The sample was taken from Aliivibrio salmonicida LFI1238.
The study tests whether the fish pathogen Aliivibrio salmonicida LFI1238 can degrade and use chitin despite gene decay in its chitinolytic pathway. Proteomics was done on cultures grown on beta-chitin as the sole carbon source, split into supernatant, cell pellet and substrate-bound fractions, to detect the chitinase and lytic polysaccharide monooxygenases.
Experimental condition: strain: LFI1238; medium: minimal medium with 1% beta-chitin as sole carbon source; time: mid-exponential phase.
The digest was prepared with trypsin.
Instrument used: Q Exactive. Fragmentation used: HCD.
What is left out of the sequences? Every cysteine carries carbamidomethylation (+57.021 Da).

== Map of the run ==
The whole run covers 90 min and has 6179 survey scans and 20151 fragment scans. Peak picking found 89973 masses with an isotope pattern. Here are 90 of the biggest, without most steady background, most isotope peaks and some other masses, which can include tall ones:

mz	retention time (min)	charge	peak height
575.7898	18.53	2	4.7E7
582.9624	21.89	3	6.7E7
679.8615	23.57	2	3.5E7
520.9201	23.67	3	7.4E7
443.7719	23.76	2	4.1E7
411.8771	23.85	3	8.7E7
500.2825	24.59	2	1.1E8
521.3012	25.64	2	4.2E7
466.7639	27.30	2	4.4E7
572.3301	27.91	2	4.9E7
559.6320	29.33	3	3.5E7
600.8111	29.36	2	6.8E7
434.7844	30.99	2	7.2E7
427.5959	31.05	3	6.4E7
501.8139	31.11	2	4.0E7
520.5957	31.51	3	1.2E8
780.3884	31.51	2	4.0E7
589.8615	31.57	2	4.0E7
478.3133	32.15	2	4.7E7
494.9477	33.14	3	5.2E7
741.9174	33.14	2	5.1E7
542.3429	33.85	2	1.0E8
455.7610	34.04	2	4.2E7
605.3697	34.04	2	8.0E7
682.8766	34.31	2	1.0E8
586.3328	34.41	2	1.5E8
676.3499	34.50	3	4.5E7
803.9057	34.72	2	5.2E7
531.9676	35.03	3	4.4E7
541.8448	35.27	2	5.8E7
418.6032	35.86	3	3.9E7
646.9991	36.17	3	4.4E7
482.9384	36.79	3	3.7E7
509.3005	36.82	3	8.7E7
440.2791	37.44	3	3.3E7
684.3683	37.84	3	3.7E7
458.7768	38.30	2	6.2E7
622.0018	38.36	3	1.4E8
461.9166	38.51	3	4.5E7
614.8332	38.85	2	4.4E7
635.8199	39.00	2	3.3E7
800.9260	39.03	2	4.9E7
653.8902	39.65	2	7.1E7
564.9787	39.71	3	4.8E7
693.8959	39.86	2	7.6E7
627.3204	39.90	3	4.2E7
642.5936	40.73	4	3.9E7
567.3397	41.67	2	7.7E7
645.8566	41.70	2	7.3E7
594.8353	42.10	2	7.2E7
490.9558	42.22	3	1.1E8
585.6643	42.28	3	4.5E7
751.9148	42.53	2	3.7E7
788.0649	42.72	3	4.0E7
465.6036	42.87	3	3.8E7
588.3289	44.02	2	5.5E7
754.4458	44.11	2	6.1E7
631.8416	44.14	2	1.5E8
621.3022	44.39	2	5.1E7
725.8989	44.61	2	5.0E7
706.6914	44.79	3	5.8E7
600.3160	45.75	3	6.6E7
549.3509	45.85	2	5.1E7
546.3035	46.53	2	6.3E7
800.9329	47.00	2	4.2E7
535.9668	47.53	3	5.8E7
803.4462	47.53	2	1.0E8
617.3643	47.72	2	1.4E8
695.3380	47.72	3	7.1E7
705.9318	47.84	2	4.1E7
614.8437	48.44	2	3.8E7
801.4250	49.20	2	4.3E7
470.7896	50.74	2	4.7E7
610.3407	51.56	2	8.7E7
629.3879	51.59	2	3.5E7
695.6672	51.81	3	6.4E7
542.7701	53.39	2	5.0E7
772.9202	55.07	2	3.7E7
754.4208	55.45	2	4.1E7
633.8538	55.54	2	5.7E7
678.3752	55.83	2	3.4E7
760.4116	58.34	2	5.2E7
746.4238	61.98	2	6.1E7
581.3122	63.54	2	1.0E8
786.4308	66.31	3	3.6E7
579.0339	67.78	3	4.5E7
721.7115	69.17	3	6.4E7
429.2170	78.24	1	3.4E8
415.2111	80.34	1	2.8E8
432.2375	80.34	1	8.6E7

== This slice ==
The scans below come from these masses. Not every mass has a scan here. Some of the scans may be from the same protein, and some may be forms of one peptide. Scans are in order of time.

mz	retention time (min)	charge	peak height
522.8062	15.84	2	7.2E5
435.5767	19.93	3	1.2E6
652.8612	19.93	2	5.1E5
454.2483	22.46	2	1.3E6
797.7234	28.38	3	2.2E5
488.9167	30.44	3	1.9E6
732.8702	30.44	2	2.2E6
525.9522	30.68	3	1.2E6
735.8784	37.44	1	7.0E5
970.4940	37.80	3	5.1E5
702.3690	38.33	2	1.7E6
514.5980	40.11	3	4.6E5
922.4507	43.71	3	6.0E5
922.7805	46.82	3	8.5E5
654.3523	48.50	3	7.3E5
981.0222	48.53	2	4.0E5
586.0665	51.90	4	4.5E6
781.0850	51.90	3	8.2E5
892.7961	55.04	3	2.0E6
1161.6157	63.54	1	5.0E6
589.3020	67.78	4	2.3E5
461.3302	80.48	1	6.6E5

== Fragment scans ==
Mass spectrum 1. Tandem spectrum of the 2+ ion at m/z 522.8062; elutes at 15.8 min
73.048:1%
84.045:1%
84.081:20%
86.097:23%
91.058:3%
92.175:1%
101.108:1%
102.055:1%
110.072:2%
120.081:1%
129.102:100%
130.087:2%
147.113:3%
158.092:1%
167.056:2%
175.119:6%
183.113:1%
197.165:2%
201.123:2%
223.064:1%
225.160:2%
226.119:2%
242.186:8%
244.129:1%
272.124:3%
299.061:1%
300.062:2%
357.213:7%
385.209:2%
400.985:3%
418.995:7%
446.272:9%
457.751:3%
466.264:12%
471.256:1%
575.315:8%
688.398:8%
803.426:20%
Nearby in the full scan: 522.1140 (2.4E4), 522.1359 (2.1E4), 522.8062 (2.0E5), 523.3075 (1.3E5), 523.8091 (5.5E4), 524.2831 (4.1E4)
Best match: LKDIEGTIR (prob. 99%)
Identified fragments: 84.045 imm. E-H2O, 84.081 imm. K-NH3, 86.097 imm. L/I, 101.108 imm. K, 102.055 imm. E, 158.092 y1-NH3, 175.119 y1, 225.160 b2-NH3, 242.186 b2, 357.213 b3, 446.272 y4, 457.751 y8-NH3++, 466.264 y8++, 575.315 y5, 688.398 y6, 803.426 y7

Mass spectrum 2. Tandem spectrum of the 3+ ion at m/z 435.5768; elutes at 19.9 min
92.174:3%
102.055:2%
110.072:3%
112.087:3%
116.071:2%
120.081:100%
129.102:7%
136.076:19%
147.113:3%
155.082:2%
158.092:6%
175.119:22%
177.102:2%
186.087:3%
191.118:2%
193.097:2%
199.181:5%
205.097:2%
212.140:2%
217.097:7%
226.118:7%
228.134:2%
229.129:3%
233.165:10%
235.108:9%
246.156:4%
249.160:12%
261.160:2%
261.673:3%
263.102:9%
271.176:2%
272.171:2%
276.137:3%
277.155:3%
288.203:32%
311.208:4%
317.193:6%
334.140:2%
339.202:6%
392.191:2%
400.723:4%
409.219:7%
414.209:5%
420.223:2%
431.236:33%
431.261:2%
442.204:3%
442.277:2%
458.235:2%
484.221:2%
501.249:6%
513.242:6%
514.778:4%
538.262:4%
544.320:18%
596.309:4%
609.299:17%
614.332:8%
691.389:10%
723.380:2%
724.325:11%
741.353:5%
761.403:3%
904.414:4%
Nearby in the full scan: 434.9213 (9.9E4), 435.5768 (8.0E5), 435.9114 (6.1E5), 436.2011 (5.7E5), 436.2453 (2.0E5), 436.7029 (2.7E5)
Best match: M[+15.9949]KPGAIFINAAR (prob. 99%)
Identified fragments: 112.087 imm. R-NH3, 120.081 imm. F, 155.082 internal PG, 158.092 y1-NH3, 175.119 y1, 186.087 internal NA, 212.140 b2-CH4SO, 226.118 internal PGA, 228.134 internal IN, 229.129 y2-NH3, 233.165 internal IF-CO, 246.156 y2, 261.160 internal IF, 276.137 b2, 317.193 y3, 339.202 internal PGAI, 414.209 y4-NH3, 431.236 y4, 484.221 b5-NH3, 501.249 b5, 544.320 y5, 614.332 b6, 691.389 y6, 761.403 b7

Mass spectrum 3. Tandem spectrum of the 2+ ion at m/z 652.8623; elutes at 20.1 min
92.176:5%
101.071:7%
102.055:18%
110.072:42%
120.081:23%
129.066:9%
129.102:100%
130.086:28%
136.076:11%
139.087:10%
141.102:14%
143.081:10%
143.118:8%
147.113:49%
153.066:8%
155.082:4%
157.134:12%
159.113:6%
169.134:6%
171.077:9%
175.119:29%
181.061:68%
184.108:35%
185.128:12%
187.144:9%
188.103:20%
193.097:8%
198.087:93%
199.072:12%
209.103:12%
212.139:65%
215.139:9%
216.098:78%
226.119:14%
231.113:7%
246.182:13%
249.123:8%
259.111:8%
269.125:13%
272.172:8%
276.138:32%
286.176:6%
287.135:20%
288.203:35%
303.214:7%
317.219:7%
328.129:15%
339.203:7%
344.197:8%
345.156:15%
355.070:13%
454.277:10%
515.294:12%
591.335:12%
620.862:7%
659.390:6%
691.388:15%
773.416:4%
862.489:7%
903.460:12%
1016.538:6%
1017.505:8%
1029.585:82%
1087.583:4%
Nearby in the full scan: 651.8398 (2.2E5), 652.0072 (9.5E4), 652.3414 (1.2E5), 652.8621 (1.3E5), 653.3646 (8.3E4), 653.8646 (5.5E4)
Same neutral mass as scan 2, in a different charge state and at about the same time. Recurring here: scan 2's b2, y1 and y6.
Best match: M[+15.9949]KPGAIFINAAR (prob. 90%)
Identified fragments: 120.081 imm. F, 175.119 y1, 212.139 b2-CH4SO, 259.111 b2-NH3, 276.138 b2, 515.294 y10++, 620.862 precursor-CH4SO++, 691.388 y6, 1029.585 y10

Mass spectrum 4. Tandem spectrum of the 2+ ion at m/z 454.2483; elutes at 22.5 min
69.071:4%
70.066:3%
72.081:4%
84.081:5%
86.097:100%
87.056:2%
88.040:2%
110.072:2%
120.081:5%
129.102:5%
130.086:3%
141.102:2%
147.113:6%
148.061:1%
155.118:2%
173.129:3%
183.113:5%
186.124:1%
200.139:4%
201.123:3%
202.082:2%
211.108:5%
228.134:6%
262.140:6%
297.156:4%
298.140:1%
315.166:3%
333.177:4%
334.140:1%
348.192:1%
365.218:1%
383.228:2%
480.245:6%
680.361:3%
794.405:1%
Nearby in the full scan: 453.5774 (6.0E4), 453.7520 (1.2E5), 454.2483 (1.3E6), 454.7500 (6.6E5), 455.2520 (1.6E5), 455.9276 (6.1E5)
Best match: INSIFADK (prob. 99%)
Identified fragments: 84.081 imm. K-NH3, 86.097 imm. L/I, 87.056 imm. N, 88.040 imm. D, 120.081 imm. F, 129.102 y1-H2O, 130.086 y1-NH3, 147.113 y1, 173.129 internal SI-CO, 183.113 internal SI-H2O, 200.139 a2, 201.123 internal SI, 202.082 internal NS, 211.108 b2-NH3, 228.134 b2, 262.140 y2, 297.156 b3-H2O, 298.140 b3-NH3, 315.166 b3, 333.177 y3, 334.140 internal FAD, 348.192 internal SIF, 480.245 y4, 680.361 y6, 794.405 y7

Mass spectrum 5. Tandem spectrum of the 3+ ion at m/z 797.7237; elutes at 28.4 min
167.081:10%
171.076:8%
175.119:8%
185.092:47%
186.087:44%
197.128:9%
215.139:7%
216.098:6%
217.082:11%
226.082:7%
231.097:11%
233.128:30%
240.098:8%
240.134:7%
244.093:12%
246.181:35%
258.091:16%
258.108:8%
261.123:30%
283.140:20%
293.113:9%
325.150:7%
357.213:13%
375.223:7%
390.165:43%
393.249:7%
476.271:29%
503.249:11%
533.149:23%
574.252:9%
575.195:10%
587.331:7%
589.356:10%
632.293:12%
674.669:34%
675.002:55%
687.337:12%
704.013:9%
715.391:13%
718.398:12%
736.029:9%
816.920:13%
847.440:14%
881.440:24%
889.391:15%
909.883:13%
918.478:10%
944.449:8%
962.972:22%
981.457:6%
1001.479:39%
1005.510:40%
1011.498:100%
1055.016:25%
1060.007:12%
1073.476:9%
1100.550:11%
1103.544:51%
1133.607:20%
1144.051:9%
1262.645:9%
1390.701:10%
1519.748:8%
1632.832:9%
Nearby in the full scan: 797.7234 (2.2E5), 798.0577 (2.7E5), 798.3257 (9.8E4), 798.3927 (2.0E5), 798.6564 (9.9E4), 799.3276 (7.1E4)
Best match: NAPSPYELEQEKSAEEITEVK (prob. 99%)
Identified fragments: 167.081 internal PS-H2O, 185.092 internal PS, 186.087 b2, 197.128 internal IT-H2O, 215.139 internal IT, 231.097 internal TE, 233.128 internal PY-CO, 240.098 internal EQ-H2O, 246.181 y2, 258.108 internal EQ, 261.123 internal PY, 283.140 b3, 293.113 internal YE, 357.213 y3-H2O, 375.223 y3, 390.165 internal PYE, 476.271 y4, 503.249 internal PYEL, 574.252 internal PSPYE, 589.356 y5, 632.293 internal PYELE, 687.337 y12-NH3++, 718.398 y6, 736.029 y19+++, 816.920 y14++, 847.440 y7, 881.440 y15++, 918.478 y8, 962.972 y16++, 1005.510 y9, 1011.498 y17++, 1055.016 y18++, 1103.544 y19++, 1133.607 y10, 1262.645 y11, 1390.701 y12, 1519.748 y13, 1632.832 y14
Another precursor seems to contribute: TDDNEPCCDWVGNDGAGHFVK (3+), giving 217.082 b2, 393.249 y3, 575.195 b5, 587.331 y5, 715.391 y7, 1001.479 y10, 1100.550 y11

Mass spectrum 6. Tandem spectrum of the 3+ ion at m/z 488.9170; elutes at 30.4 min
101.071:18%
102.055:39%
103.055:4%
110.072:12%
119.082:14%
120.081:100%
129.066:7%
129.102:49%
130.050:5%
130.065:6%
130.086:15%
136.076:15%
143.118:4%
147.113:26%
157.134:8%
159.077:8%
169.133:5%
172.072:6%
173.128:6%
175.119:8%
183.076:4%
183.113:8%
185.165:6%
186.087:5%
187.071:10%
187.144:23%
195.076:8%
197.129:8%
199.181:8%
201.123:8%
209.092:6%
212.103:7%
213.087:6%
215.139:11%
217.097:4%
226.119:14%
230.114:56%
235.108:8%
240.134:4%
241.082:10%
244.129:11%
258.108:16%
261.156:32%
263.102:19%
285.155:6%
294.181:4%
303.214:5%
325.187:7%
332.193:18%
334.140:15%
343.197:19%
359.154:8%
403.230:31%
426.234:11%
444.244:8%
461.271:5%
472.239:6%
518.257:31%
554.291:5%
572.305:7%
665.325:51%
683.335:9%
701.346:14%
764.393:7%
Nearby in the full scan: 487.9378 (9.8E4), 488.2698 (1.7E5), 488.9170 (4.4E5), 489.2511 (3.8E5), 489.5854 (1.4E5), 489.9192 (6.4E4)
Best match: TQLTQEVFDAANK (prob. 99%)
Identified fragments: 101.071 imm. Q, 102.055 imm. E, 120.081 imm. F, 129.102 y1-H2O, 130.086 y1-NH3, 147.113 y1, 159.077 internal DA-CO, 186.087 internal AN, 187.071 internal DA, 187.144 internal LT-CO, 197.129 internal LT-H2O, 212.103 b2-H2O, 213.087 b2-NH3, 215.139 internal LT, 230.114 b2, 235.108 internal FD-CO, 244.129 y2-NH3, 258.108 internal QE, 261.156 y2, 263.102 internal FD, 325.187 b3-H2O, 332.193 y3, 334.140 internal FDA, 343.197 b3, 359.154 internal TQE, 403.230 y4, 426.234 b4-H2O, 444.244 b4, 472.239 internal LTQE, 518.257 y5, 554.291 b5-H2O, 572.305 b5, 665.325 y6, 683.335 b6-H2O, 701.346 b6, 764.393 y7

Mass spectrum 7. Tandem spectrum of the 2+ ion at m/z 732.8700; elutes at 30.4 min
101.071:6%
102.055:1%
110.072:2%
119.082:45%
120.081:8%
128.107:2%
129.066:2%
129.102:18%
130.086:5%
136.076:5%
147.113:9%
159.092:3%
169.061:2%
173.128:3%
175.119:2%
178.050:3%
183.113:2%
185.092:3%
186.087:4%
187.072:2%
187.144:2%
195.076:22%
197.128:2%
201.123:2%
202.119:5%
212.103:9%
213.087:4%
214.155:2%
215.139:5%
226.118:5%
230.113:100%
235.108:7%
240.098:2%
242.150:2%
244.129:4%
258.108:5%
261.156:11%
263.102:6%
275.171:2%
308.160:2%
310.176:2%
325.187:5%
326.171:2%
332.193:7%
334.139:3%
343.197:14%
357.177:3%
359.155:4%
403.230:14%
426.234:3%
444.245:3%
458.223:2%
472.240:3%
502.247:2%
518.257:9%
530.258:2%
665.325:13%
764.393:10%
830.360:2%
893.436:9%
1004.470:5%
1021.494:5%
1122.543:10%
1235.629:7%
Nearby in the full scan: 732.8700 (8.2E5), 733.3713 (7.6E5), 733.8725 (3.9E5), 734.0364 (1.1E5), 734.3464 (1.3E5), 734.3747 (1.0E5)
The same neutral mass as scan 6, in a different charge state and at about the same time. The peaks in common include scan 6's b4, y1, y2, y3, y4, y5, y6 and y7.
Best match: TQLTQEVFDAANK (prob. 99%)
Identified fragments: 101.071 imm. Q, 102.055 imm. E, 120.081 imm. F, 129.102 y1-H2O, 130.086 y1-NH3, 147.113 y1, 186.087 internal AN, 187.072 internal DA, 187.144 internal LT-CO, 197.128 internal LT-H2O, 202.119 a2, 212.103 b2-H2O, 213.087 b2-NH3, 214.155 internal QL-CO, 215.139 internal LT, 230.113 b2, 235.108 internal FD-CO, 240.098 internal QE-H2O, 242.150 internal QL, 244.129 y2-NH3, 258.108 internal QE, 261.156 y2, 263.102 internal FD, 325.187 b3-H2O, 326.171 b3-NH3, 332.193 y3, 334.139 internal FDA, 343.197 b3, 357.177 internal QEV, 359.155 internal TQE, 403.230 y4, 426.234 b4-H2O, 444.245 b4, 458.223 internal TQEV, 472.240 internal LTQE, 502.247 y9-H2O++, 518.257 y5, 665.325 y6, 764.393 y7, 893.436 y8, 1004.470 y9-NH3, 1021.494 y9, 1122.543 y10, 1235.629 y11

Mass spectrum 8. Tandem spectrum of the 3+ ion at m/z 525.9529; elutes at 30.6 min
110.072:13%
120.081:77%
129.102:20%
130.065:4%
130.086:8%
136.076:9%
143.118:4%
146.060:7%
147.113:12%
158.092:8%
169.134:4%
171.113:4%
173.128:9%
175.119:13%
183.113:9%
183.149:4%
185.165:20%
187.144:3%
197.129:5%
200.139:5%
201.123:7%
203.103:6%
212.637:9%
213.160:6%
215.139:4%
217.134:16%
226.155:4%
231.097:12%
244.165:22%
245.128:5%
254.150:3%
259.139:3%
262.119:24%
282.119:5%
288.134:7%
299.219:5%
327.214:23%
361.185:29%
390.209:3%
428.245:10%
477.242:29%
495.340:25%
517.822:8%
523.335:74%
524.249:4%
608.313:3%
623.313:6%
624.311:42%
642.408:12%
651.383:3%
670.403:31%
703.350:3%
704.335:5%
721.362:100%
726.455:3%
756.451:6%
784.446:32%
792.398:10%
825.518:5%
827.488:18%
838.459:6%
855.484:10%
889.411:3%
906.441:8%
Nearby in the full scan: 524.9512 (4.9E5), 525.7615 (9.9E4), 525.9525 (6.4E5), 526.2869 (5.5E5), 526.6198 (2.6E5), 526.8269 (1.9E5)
Best match: RGIPVFNAPFSNTR (prob. 99%)
Identified fragments: 120.081 imm. F, 143.118 internal GI-CO, 158.092 y1-NH3, 169.134 internal PV-CO, 171.113 internal GI, 175.119 y1, 197.129 internal PV, 212.637 b4++, 217.134 internal PF-CO, 245.128 internal PF, 259.139 y2-NH3, 262.119 internal FN, 299.219 a3, 327.214 b3, 361.185 y6++, 390.209 y3, 428.245 b8++, 477.242 y4, 495.340 a5, 523.335 b5, 624.311 y5, 642.408 a6, 670.403 b6, 703.350 y6-H2O, 704.335 y6-NH3, 721.362 y6, 756.451 a7, 784.446 b7, 792.398 y7, 827.488 a8, 838.459 b8-NH3, 855.484 b8, 889.411 y8-NH3, 906.441 y8

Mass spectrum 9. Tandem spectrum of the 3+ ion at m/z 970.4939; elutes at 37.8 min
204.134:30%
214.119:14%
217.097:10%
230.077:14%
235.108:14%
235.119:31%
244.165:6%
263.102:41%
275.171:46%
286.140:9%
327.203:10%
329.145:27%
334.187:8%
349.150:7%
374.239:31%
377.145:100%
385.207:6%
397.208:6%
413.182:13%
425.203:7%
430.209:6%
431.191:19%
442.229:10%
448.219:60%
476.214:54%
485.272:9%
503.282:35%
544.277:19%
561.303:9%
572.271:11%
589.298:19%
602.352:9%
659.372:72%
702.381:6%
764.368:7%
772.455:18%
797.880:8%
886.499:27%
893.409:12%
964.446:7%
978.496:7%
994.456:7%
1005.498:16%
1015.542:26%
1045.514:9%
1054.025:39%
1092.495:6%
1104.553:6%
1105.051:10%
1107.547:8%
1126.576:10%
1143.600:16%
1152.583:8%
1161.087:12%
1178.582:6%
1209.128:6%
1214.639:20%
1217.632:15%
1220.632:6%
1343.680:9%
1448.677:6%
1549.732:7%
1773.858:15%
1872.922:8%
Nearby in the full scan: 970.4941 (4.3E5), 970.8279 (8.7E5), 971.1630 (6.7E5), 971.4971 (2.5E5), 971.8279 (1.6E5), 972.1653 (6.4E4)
Best match: FDNVILTPHVGGSTQEAQENIGVEVAGK (prob. 99%)
Identified fragments: 204.134 y2, 214.119 internal NV, 230.077 internal DN, 235.108 a2, 235.119 internal PH, 263.102 b2, 275.171 y3, 286.140 internal GVE, 327.203 internal NVI, 329.145 internal DNV, 334.187 internal PHV, 349.150 a3, 374.239 y4, 377.145 b3, 385.207 internal GVEV, 442.229 internal DNVI, 448.219 a4, 476.214 b4, 485.272 y5-H2O, 503.282 y5, 561.303 a5, 572.271 b5-NH3, 589.298 b5, 602.352 y6, 659.372 y7, 702.381 b6, 772.455 y8, 886.499 y9, 1005.498 y20++, 1015.542 y10, 1045.514 y21-NH3++, 1054.025 y21++, 1104.553 y22++, 1105.051 y22++ isotope, 1126.576 y11-NH3, 1143.600 y11, 1152.583 y23-NH3++, 1161.087 y23++, 1209.128 y24-NH3++, 1214.639 y12, 1217.632 y24++, 1343.680 y13, 1773.858 y18, 1872.922 y19

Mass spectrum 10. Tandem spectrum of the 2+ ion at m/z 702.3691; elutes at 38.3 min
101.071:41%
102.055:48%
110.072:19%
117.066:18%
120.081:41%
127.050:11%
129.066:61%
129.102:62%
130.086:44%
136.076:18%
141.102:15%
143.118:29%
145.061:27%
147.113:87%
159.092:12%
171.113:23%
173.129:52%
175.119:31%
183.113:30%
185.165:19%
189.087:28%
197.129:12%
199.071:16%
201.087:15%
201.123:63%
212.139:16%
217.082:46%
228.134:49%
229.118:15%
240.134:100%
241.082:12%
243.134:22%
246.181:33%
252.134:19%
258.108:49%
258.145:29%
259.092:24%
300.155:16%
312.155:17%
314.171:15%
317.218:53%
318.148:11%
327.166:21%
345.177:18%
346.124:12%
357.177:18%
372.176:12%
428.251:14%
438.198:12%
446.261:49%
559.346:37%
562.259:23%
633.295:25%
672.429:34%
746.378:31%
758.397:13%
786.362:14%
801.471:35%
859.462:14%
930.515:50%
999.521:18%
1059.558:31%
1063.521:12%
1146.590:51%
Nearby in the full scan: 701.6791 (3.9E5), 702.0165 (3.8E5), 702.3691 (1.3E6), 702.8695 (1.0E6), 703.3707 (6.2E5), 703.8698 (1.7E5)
Best match: GSLSEEELLEAVK (prob. 99%)
Identified fragments: 102.055 imm. E, 117.066 a2, 127.050 b2-H2O, 129.102 y1-H2O, 130.086 y1-NH3, 145.061 b2, 147.113 y1, 240.134 b3-H2O, 246.181 y2, 258.145 b3, 300.155 internal EAV, 314.171 internal LEA, 317.218 y3, 327.166 b4-H2O, 345.177 b4, 346.124 internal SEE, 372.176 internal EEL, 428.251 y4-H2O, 446.261 y4, 559.346 y5, 672.429 y6, 801.471 y7, 930.515 y8, 1059.558 y9, 1146.590 y10

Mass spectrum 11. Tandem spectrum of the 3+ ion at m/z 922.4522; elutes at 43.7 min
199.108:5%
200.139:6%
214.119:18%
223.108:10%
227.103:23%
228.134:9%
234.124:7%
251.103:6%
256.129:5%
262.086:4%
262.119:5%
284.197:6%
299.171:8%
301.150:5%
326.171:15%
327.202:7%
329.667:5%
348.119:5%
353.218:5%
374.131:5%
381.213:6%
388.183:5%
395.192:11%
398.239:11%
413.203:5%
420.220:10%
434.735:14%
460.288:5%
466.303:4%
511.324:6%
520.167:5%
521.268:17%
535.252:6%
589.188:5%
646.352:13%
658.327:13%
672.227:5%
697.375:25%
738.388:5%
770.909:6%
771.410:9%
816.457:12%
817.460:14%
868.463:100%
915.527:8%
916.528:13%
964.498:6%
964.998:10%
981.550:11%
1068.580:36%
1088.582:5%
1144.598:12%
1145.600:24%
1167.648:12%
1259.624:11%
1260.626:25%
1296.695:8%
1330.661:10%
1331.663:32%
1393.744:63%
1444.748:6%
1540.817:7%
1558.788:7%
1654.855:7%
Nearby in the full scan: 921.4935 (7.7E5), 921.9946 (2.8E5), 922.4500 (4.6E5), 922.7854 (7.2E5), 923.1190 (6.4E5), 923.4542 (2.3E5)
Best match: YSDNGSTLSSVNFPEVSLPLHTGTSR (prob. 99%)
Identified fragments: 199.108 internal PE-CO, 214.119 internal VN, 223.108 a2, 227.103 internal PE, 234.124 internal NF-CO, 251.103 b2, 262.119 internal NF, 301.150 internal SVN, 326.171 internal PEV, 329.667 y6++, 348.119 b3-H2O, 374.131 internal SDNG, 388.183 internal SSVN, 413.203 internal PEVS, 420.220 y4, 434.735 y8++, 520.167 b5-NH3, 521.268 y5, 658.327 y6, 697.375 y13++, 770.909 y14++, 771.410 y7, 868.463 y8, 964.498 y18++, 964.998 y18++ isotope, 981.550 y9, 1068.580 y10, 1167.648 y11, 1296.695 y12, 1393.744 y13, 1540.817 y14, 1654.855 y15
Another precursor seems to contribute: AIVNLADGGDVGIGETLAR (2+), giving 284.197 b3, 398.239 b4, 460.288 y4, 511.324 b5, 646.352 y6, 816.457 y8, 915.527 y9, 1144.598 y12, 1259.624 y13, 1330.661 y14

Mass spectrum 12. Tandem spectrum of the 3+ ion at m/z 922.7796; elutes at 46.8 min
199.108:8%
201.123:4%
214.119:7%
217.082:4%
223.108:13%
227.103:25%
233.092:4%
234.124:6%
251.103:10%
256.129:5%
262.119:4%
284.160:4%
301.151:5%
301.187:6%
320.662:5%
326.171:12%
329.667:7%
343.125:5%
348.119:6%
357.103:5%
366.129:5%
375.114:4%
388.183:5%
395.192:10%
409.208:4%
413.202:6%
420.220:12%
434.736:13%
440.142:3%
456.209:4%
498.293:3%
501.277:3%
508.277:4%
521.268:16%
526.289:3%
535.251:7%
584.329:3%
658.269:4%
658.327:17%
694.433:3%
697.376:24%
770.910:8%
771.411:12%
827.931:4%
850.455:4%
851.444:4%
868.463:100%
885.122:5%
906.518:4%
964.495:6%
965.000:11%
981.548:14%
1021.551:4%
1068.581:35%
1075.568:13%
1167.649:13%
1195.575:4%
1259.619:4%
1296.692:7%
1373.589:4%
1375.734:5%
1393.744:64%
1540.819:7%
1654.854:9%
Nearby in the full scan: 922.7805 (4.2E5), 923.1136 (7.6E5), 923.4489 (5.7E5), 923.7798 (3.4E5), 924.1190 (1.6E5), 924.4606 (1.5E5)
Compared with scan 11, this peptide measures about 0.98 Da heavier. Recurring here: scan 11's y11, y12, y13, y13++, y14, y14++, y15 and y18++.
Best match: YSDN[+0.9840]GSTLSSVNFPEVSLPLHTGTSR (prob. 85%)
Identified fragments: 199.108 internal PE-CO, 201.123 internal LS, 214.119 internal VN, 223.108 a2, 227.103 internal PE, 233.092 b2-H2O, 234.124 internal NF-CO, 251.103 b2, 262.119 internal NF, 301.151 internal SVN, 320.662 y6-H2O++, 326.171 internal PEV, 329.667 y6++, 348.119 b3-H2O, 366.129 b3, 375.114 internal SDN[+0.9840]G, 388.183 internal SSVN, 413.202 internal PEVS, 420.220 y4, 434.736 y8++, 521.268 y5, 526.289 internal PEVSL, 584.329 y11++, 658.327 y6, 697.376 y13++, 770.910 y14++, 771.411 y7, 827.931 y15++, 850.455 y8-H2O, 851.444 y8-NH3, 868.463 y8, 964.495 y18++, 965.000 y18++ isotope, 981.548 y9, 1068.581 y10, 1167.649 y11, 1296.692 y12, 1373.589 b13, 1375.734 y13-H2O, 1393.744 y13, 1540.819 y14, 1654.854 y15

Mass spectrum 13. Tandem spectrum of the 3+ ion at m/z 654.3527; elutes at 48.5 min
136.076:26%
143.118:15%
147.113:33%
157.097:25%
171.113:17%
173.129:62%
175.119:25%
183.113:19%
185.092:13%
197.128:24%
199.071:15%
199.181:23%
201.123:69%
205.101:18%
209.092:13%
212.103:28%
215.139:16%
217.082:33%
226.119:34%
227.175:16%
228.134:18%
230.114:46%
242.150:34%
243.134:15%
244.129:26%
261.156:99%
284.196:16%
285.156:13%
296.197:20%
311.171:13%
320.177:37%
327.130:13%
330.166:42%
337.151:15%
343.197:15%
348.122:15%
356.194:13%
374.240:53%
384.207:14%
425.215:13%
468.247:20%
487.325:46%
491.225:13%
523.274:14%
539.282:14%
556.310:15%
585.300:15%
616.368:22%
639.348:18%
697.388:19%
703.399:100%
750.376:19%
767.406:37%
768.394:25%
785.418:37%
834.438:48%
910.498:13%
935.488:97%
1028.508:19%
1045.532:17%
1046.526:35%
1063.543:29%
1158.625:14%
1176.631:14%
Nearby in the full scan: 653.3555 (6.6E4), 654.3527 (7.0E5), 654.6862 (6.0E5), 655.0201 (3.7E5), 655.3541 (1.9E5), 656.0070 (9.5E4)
Best match: LSLGNATQIQTMSELLNK (prob. 99%)
Identified fragments: 143.118 internal LG-CO, 147.113 y1, 171.113 internal LG, 173.129 a2, 183.113 b2-H2O, 199.071 internal SE-H2O, 199.181 internal LL-CO, 201.123 b2, 212.103 internal TQ-H2O, 215.139 internal EL-CO, 217.082 internal SE, 227.175 internal LL, 228.134 internal LN, 230.114 internal TQ, 242.150 internal QI, 243.134 internal EL, 244.129 y2-NH3, 261.156 y2, 285.156 internal LGN, 296.197 b3-H2O, 330.166 internal SEL, 343.197 y6-H2O++, 348.122 internal MSE, 356.194 internal LGNA, 374.240 y3, 468.247 y8++, 487.325 y4, 523.274 y9-H2O++, 539.282 b6-NH3, 556.310 b6, 616.368 y5, 639.348 b7-H2O, 703.399 y6, 767.406 b8-H2O, 768.394 b8-NH3, 785.418 b8, 834.438 y7, 935.488 y8, 1045.532 y9-H2O, 1046.526 y9-NH3, 1063.543 y9, 1158.625 y10-H2O, 1176.631 y10

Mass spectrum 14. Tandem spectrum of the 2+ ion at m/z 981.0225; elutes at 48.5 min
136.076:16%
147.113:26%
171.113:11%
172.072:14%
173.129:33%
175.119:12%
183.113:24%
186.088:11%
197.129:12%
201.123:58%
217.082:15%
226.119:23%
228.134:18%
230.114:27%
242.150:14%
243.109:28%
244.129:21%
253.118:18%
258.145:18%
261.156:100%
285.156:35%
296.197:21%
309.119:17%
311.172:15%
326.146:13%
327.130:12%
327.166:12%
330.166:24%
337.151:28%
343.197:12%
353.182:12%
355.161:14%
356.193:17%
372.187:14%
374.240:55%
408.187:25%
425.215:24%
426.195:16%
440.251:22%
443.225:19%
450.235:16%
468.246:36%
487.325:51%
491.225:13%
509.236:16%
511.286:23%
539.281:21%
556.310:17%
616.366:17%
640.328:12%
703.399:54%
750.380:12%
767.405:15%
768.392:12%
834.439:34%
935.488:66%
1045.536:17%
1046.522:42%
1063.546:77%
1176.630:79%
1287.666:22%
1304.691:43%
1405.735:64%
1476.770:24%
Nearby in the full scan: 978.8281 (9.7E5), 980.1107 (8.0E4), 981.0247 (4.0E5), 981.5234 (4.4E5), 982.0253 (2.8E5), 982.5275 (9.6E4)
The same neutral mass as scan 13, at another charge and at about the same time. Recurring here: scan 13's y3, y4, y5, y6, y7, y8, y9 and y10.
Best match: LSLGNATQIQTMSELLNK (prob. 99%)
Identified fragments: 147.113 y1, 171.113 internal LG, 172.072 internal GN, 173.129 a2, 183.113 b2-H2O, 186.088 internal NA, 201.123 b2, 217.082 internal SE, 228.134 internal LN, 230.114 internal TQ, 242.150 internal QI, 243.109 internal GNA, 244.129 y2-NH3, 258.145 internal SLG, 261.156 y2, 285.156 internal LGN, 296.197 b3-H2O, 330.166 internal SEL, 343.197 internal TQI, 356.193 internal LGNA, 372.187 internal SLGN, 374.240 y3, 468.246 b5-NH3, 487.325 y4, 539.281 b6-NH3, 556.310 b6, 616.366 y5, 640.328 b7-NH3, 703.399 y6, 767.405 b8-H2O, 768.392 b8-NH3, 834.439 y7, 935.488 y8, 1045.536 y9-H2O, 1046.522 y9-NH3, 1063.546 y9, 1176.630 y10, 1287.666 y11-NH3, 1304.691 y11, 1405.735 y12, 1476.770 y13

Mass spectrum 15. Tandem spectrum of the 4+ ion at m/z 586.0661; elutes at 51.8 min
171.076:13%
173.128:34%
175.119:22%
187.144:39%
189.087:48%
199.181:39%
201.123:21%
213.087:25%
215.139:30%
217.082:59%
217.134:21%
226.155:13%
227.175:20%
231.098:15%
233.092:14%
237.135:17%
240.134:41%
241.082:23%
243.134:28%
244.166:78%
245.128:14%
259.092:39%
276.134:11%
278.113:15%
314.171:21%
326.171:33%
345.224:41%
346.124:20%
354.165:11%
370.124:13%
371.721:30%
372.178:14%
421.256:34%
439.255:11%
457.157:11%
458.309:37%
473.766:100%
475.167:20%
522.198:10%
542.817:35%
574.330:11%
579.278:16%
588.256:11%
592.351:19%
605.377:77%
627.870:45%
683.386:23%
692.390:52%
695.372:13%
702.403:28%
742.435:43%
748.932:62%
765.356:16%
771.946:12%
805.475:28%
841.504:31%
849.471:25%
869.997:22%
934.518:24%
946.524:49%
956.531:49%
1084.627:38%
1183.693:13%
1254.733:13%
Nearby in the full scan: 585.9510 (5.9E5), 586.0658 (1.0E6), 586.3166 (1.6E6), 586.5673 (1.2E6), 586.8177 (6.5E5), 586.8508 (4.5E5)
Compared with scan 10, this peptide measures about 937.51 Da heavier. Shifted by that mass: scan 10's y1 to 1084.627 (y9 here), y2 to 1183.693 (y10 here), y3 to 1254.733 (y11 here).
Best match: GSLSEEELLEAVKDVHFIGLR (prob. 99%)
Identified fragments: 173.128 internal SL-CO, 175.119 y1, 189.087 internal SE-CO, 199.181 internal LL-CO, 201.123 internal SL, 215.139 internal EL-CO, 217.082 internal SE, 227.175 internal LL, 231.098 internal EE-CO, 237.135 internal VH, 240.134 b3-H2O, 241.082 internal EE-H2O, 243.134 internal EL, 259.092 internal EE, 314.171 internal LEA, 345.224 y3, 346.124 internal SEE, 354.165 internal EEL-H2O, 371.721 y6++, 372.178 internal EEL, 421.256 y7++, 458.309 y4, 475.167 internal SEEE, 542.817 y9++, 592.351 y10++, 605.377 y5, 627.870 y11++, 683.386 y12-H2O++, 692.390 y12++, 695.372 y18+++, 742.435 y6, 748.932 y13++, 805.475 y14++, 841.504 y7, 869.997 y15++, 934.518 y16++, 956.531 y8, 1084.627 y9, 1183.693 y10, 1254.733 y11

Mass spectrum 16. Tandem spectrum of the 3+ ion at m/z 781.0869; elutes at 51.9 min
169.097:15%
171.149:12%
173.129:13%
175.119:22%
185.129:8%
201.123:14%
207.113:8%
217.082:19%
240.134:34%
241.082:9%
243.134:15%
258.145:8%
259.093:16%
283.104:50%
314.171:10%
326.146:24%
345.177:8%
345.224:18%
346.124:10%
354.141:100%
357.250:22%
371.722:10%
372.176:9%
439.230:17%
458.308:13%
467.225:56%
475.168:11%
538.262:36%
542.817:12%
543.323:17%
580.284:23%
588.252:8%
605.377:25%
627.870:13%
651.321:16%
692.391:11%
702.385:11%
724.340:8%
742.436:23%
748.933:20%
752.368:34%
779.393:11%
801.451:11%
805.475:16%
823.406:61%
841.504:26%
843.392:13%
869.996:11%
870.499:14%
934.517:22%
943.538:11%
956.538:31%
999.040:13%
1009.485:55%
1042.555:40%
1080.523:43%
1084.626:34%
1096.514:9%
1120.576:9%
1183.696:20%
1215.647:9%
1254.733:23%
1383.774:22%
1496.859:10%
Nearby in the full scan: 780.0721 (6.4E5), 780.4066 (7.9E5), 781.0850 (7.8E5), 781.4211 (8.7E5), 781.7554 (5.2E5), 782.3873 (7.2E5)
Same neutral mass as scan 15, at another charge and at about the same time. Shared peaks include scan 15's y10, y11, y11++, y12++, y13++, y14++, y15++ and y16++.
Best match: GSLSEEELLEAVKDVHFIGLR (prob. 99%)
Identified fragments: 175.119 y1, 240.134 b3-H2O, 258.145 b3, 314.171 internal LEA, 345.177 b4, 345.224 y3, 346.124 internal SEE, 371.722 y6++, 372.176 internal EEL, 458.308 y4, 475.168 internal SEEE, 542.817 y9++, 605.377 y5, 627.870 y11++, 692.391 y12++, 742.436 y6, 748.933 y13++, 805.475 y14++, 841.504 y7, 869.996 y15++, 870.499 y15++ isotope, 934.517 y16++, 956.538 y8, 999.040 y17++, 1042.555 y18++, 1084.626 y9, 1183.696 y10, 1254.733 y11, 1383.774 y12, 1496.859 y13

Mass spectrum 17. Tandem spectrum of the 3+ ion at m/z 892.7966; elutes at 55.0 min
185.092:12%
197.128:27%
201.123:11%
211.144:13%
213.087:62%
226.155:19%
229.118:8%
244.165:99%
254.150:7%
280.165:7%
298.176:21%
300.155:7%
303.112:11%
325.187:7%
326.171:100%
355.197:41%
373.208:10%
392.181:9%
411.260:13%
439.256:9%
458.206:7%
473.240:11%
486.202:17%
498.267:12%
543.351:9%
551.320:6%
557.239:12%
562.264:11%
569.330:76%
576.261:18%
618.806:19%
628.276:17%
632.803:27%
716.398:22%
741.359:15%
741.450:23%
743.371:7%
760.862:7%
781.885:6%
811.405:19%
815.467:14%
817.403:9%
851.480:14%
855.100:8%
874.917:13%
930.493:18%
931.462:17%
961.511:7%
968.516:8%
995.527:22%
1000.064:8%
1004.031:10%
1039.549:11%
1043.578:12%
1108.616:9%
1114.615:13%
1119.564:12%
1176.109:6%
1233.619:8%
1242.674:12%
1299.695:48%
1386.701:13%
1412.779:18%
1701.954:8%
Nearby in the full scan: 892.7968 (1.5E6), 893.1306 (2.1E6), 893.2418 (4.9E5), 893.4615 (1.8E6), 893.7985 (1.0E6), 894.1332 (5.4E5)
Best match: IPDLCAALESGHLGGAAIDVFPVEPK (prob. 99%)
Identified fragments: 185.092 internal PD-CO, 197.128 internal PV, 201.123 internal DL-CO, 211.144 b2, 213.087 internal PD, 226.155 y2-H2O, 229.118 internal DL, 244.165 y2, 298.176 a3, 300.155 internal AID, 303.112 internal CAA, 326.171 b3, 355.197 y3-H2O, 373.208 y3, 411.260 a4, 439.256 b4, 473.240 internal FPVE, 486.202 internal PDLC, 551.320 y5-H2O, 557.239 internal PDLCA, 569.330 y5, 628.276 internal PDLCAA, 632.803 b12++, 716.398 y6, 741.359 b7, 781.885 b16++, 815.467 y7, 817.403 b17++, 855.100 y25+++, 930.493 y8, 931.462 b19++, 968.516 y19++, 1004.031 y20++, 1039.549 y21++, 1043.578 y9, 1114.615 y10, 1119.564 y22++, 1176.109 y23++, 1233.619 y24++, 1242.674 y12, 1299.695 y13, 1412.779 y14
Another precursor seems to contribute: NRLPAGSDLALYDIAPVTPGVAADLSHIPTPVSIK (4+), giving 543.351 y5, 741.450 y7, 811.405 b8, 995.527 b10, 1108.616 b11, 1386.701 b13, 1701.954 y17

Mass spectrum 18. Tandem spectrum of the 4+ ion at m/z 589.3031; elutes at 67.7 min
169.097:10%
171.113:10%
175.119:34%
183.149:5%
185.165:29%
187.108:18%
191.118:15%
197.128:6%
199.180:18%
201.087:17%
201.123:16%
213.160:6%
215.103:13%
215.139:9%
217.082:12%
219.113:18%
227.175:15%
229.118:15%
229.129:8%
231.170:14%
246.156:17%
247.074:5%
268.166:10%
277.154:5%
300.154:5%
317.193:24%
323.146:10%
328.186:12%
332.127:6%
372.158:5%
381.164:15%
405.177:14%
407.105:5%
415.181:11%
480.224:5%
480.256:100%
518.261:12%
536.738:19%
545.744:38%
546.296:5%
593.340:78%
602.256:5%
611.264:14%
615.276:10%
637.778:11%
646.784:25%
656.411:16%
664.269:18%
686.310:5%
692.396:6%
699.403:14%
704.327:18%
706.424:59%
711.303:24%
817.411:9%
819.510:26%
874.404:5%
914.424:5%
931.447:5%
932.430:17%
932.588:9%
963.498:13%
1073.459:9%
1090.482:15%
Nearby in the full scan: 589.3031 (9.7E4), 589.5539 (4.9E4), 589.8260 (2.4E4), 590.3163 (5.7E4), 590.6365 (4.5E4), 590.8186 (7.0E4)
Best match: no confident match

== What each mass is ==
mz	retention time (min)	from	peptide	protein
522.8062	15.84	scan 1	LKDIEGTIR	serA
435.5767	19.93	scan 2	M[+15.9949]KPGAIFINAAR	serA
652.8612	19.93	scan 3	M[+15.9949]KPGAIFINAAR	serA
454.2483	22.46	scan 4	INSIFADK	serA
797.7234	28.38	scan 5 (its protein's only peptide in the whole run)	NAPSPYELEQEKSAEEITEVK	Opacity-associated protein A (B6ELM9) (rests on one peptide)
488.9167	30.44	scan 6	TQLTQEVFDAANK	serA
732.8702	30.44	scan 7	TQLTQEVFDAANK	serA
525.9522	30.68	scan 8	RGIPVFNAPFSNTR	serA
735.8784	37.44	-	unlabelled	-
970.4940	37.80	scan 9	FDNVILTPHVGGSTQEAQENIGVEVAGK	serA
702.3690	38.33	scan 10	GSLSEEELLEAVK	serA
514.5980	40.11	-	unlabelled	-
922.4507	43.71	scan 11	YSDNGSTLSSVNFPEVSLPLHTGTSR	serA
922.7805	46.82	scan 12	YSDN[+0.9840]GSTLSSVNFPEVSLPLHTGTSR	serA
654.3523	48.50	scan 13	LSLGNATQIQTMSELLNK	serA
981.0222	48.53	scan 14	LSLGNATQIQTMSELLNK	serA
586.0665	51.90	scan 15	GSLSEEELLEAVKDVHFIGLR	serA
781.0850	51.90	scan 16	GSLSEEELLEAVKDVHFIGLR	serA
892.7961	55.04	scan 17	IPDLCAALESGHLGGAAIDVFPVEPK	serA
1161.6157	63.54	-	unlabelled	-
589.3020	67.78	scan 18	unlabelled	-
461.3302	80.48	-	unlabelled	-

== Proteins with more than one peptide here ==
- Scans 1, 2, 3, 4, 6, 7, 8, 9, 10, 11, 12, 13, 14, 15, 16 and 17: 11 peptides of D-3-phosphoglycerate dehydrogenase (serA, B6EKP8). These scans cover residues 40-60, 63-75, 97-110, 186-203, 229-240, 246-271, 284-311, 315-340, 355-362 and 396-404 of its 409 residues.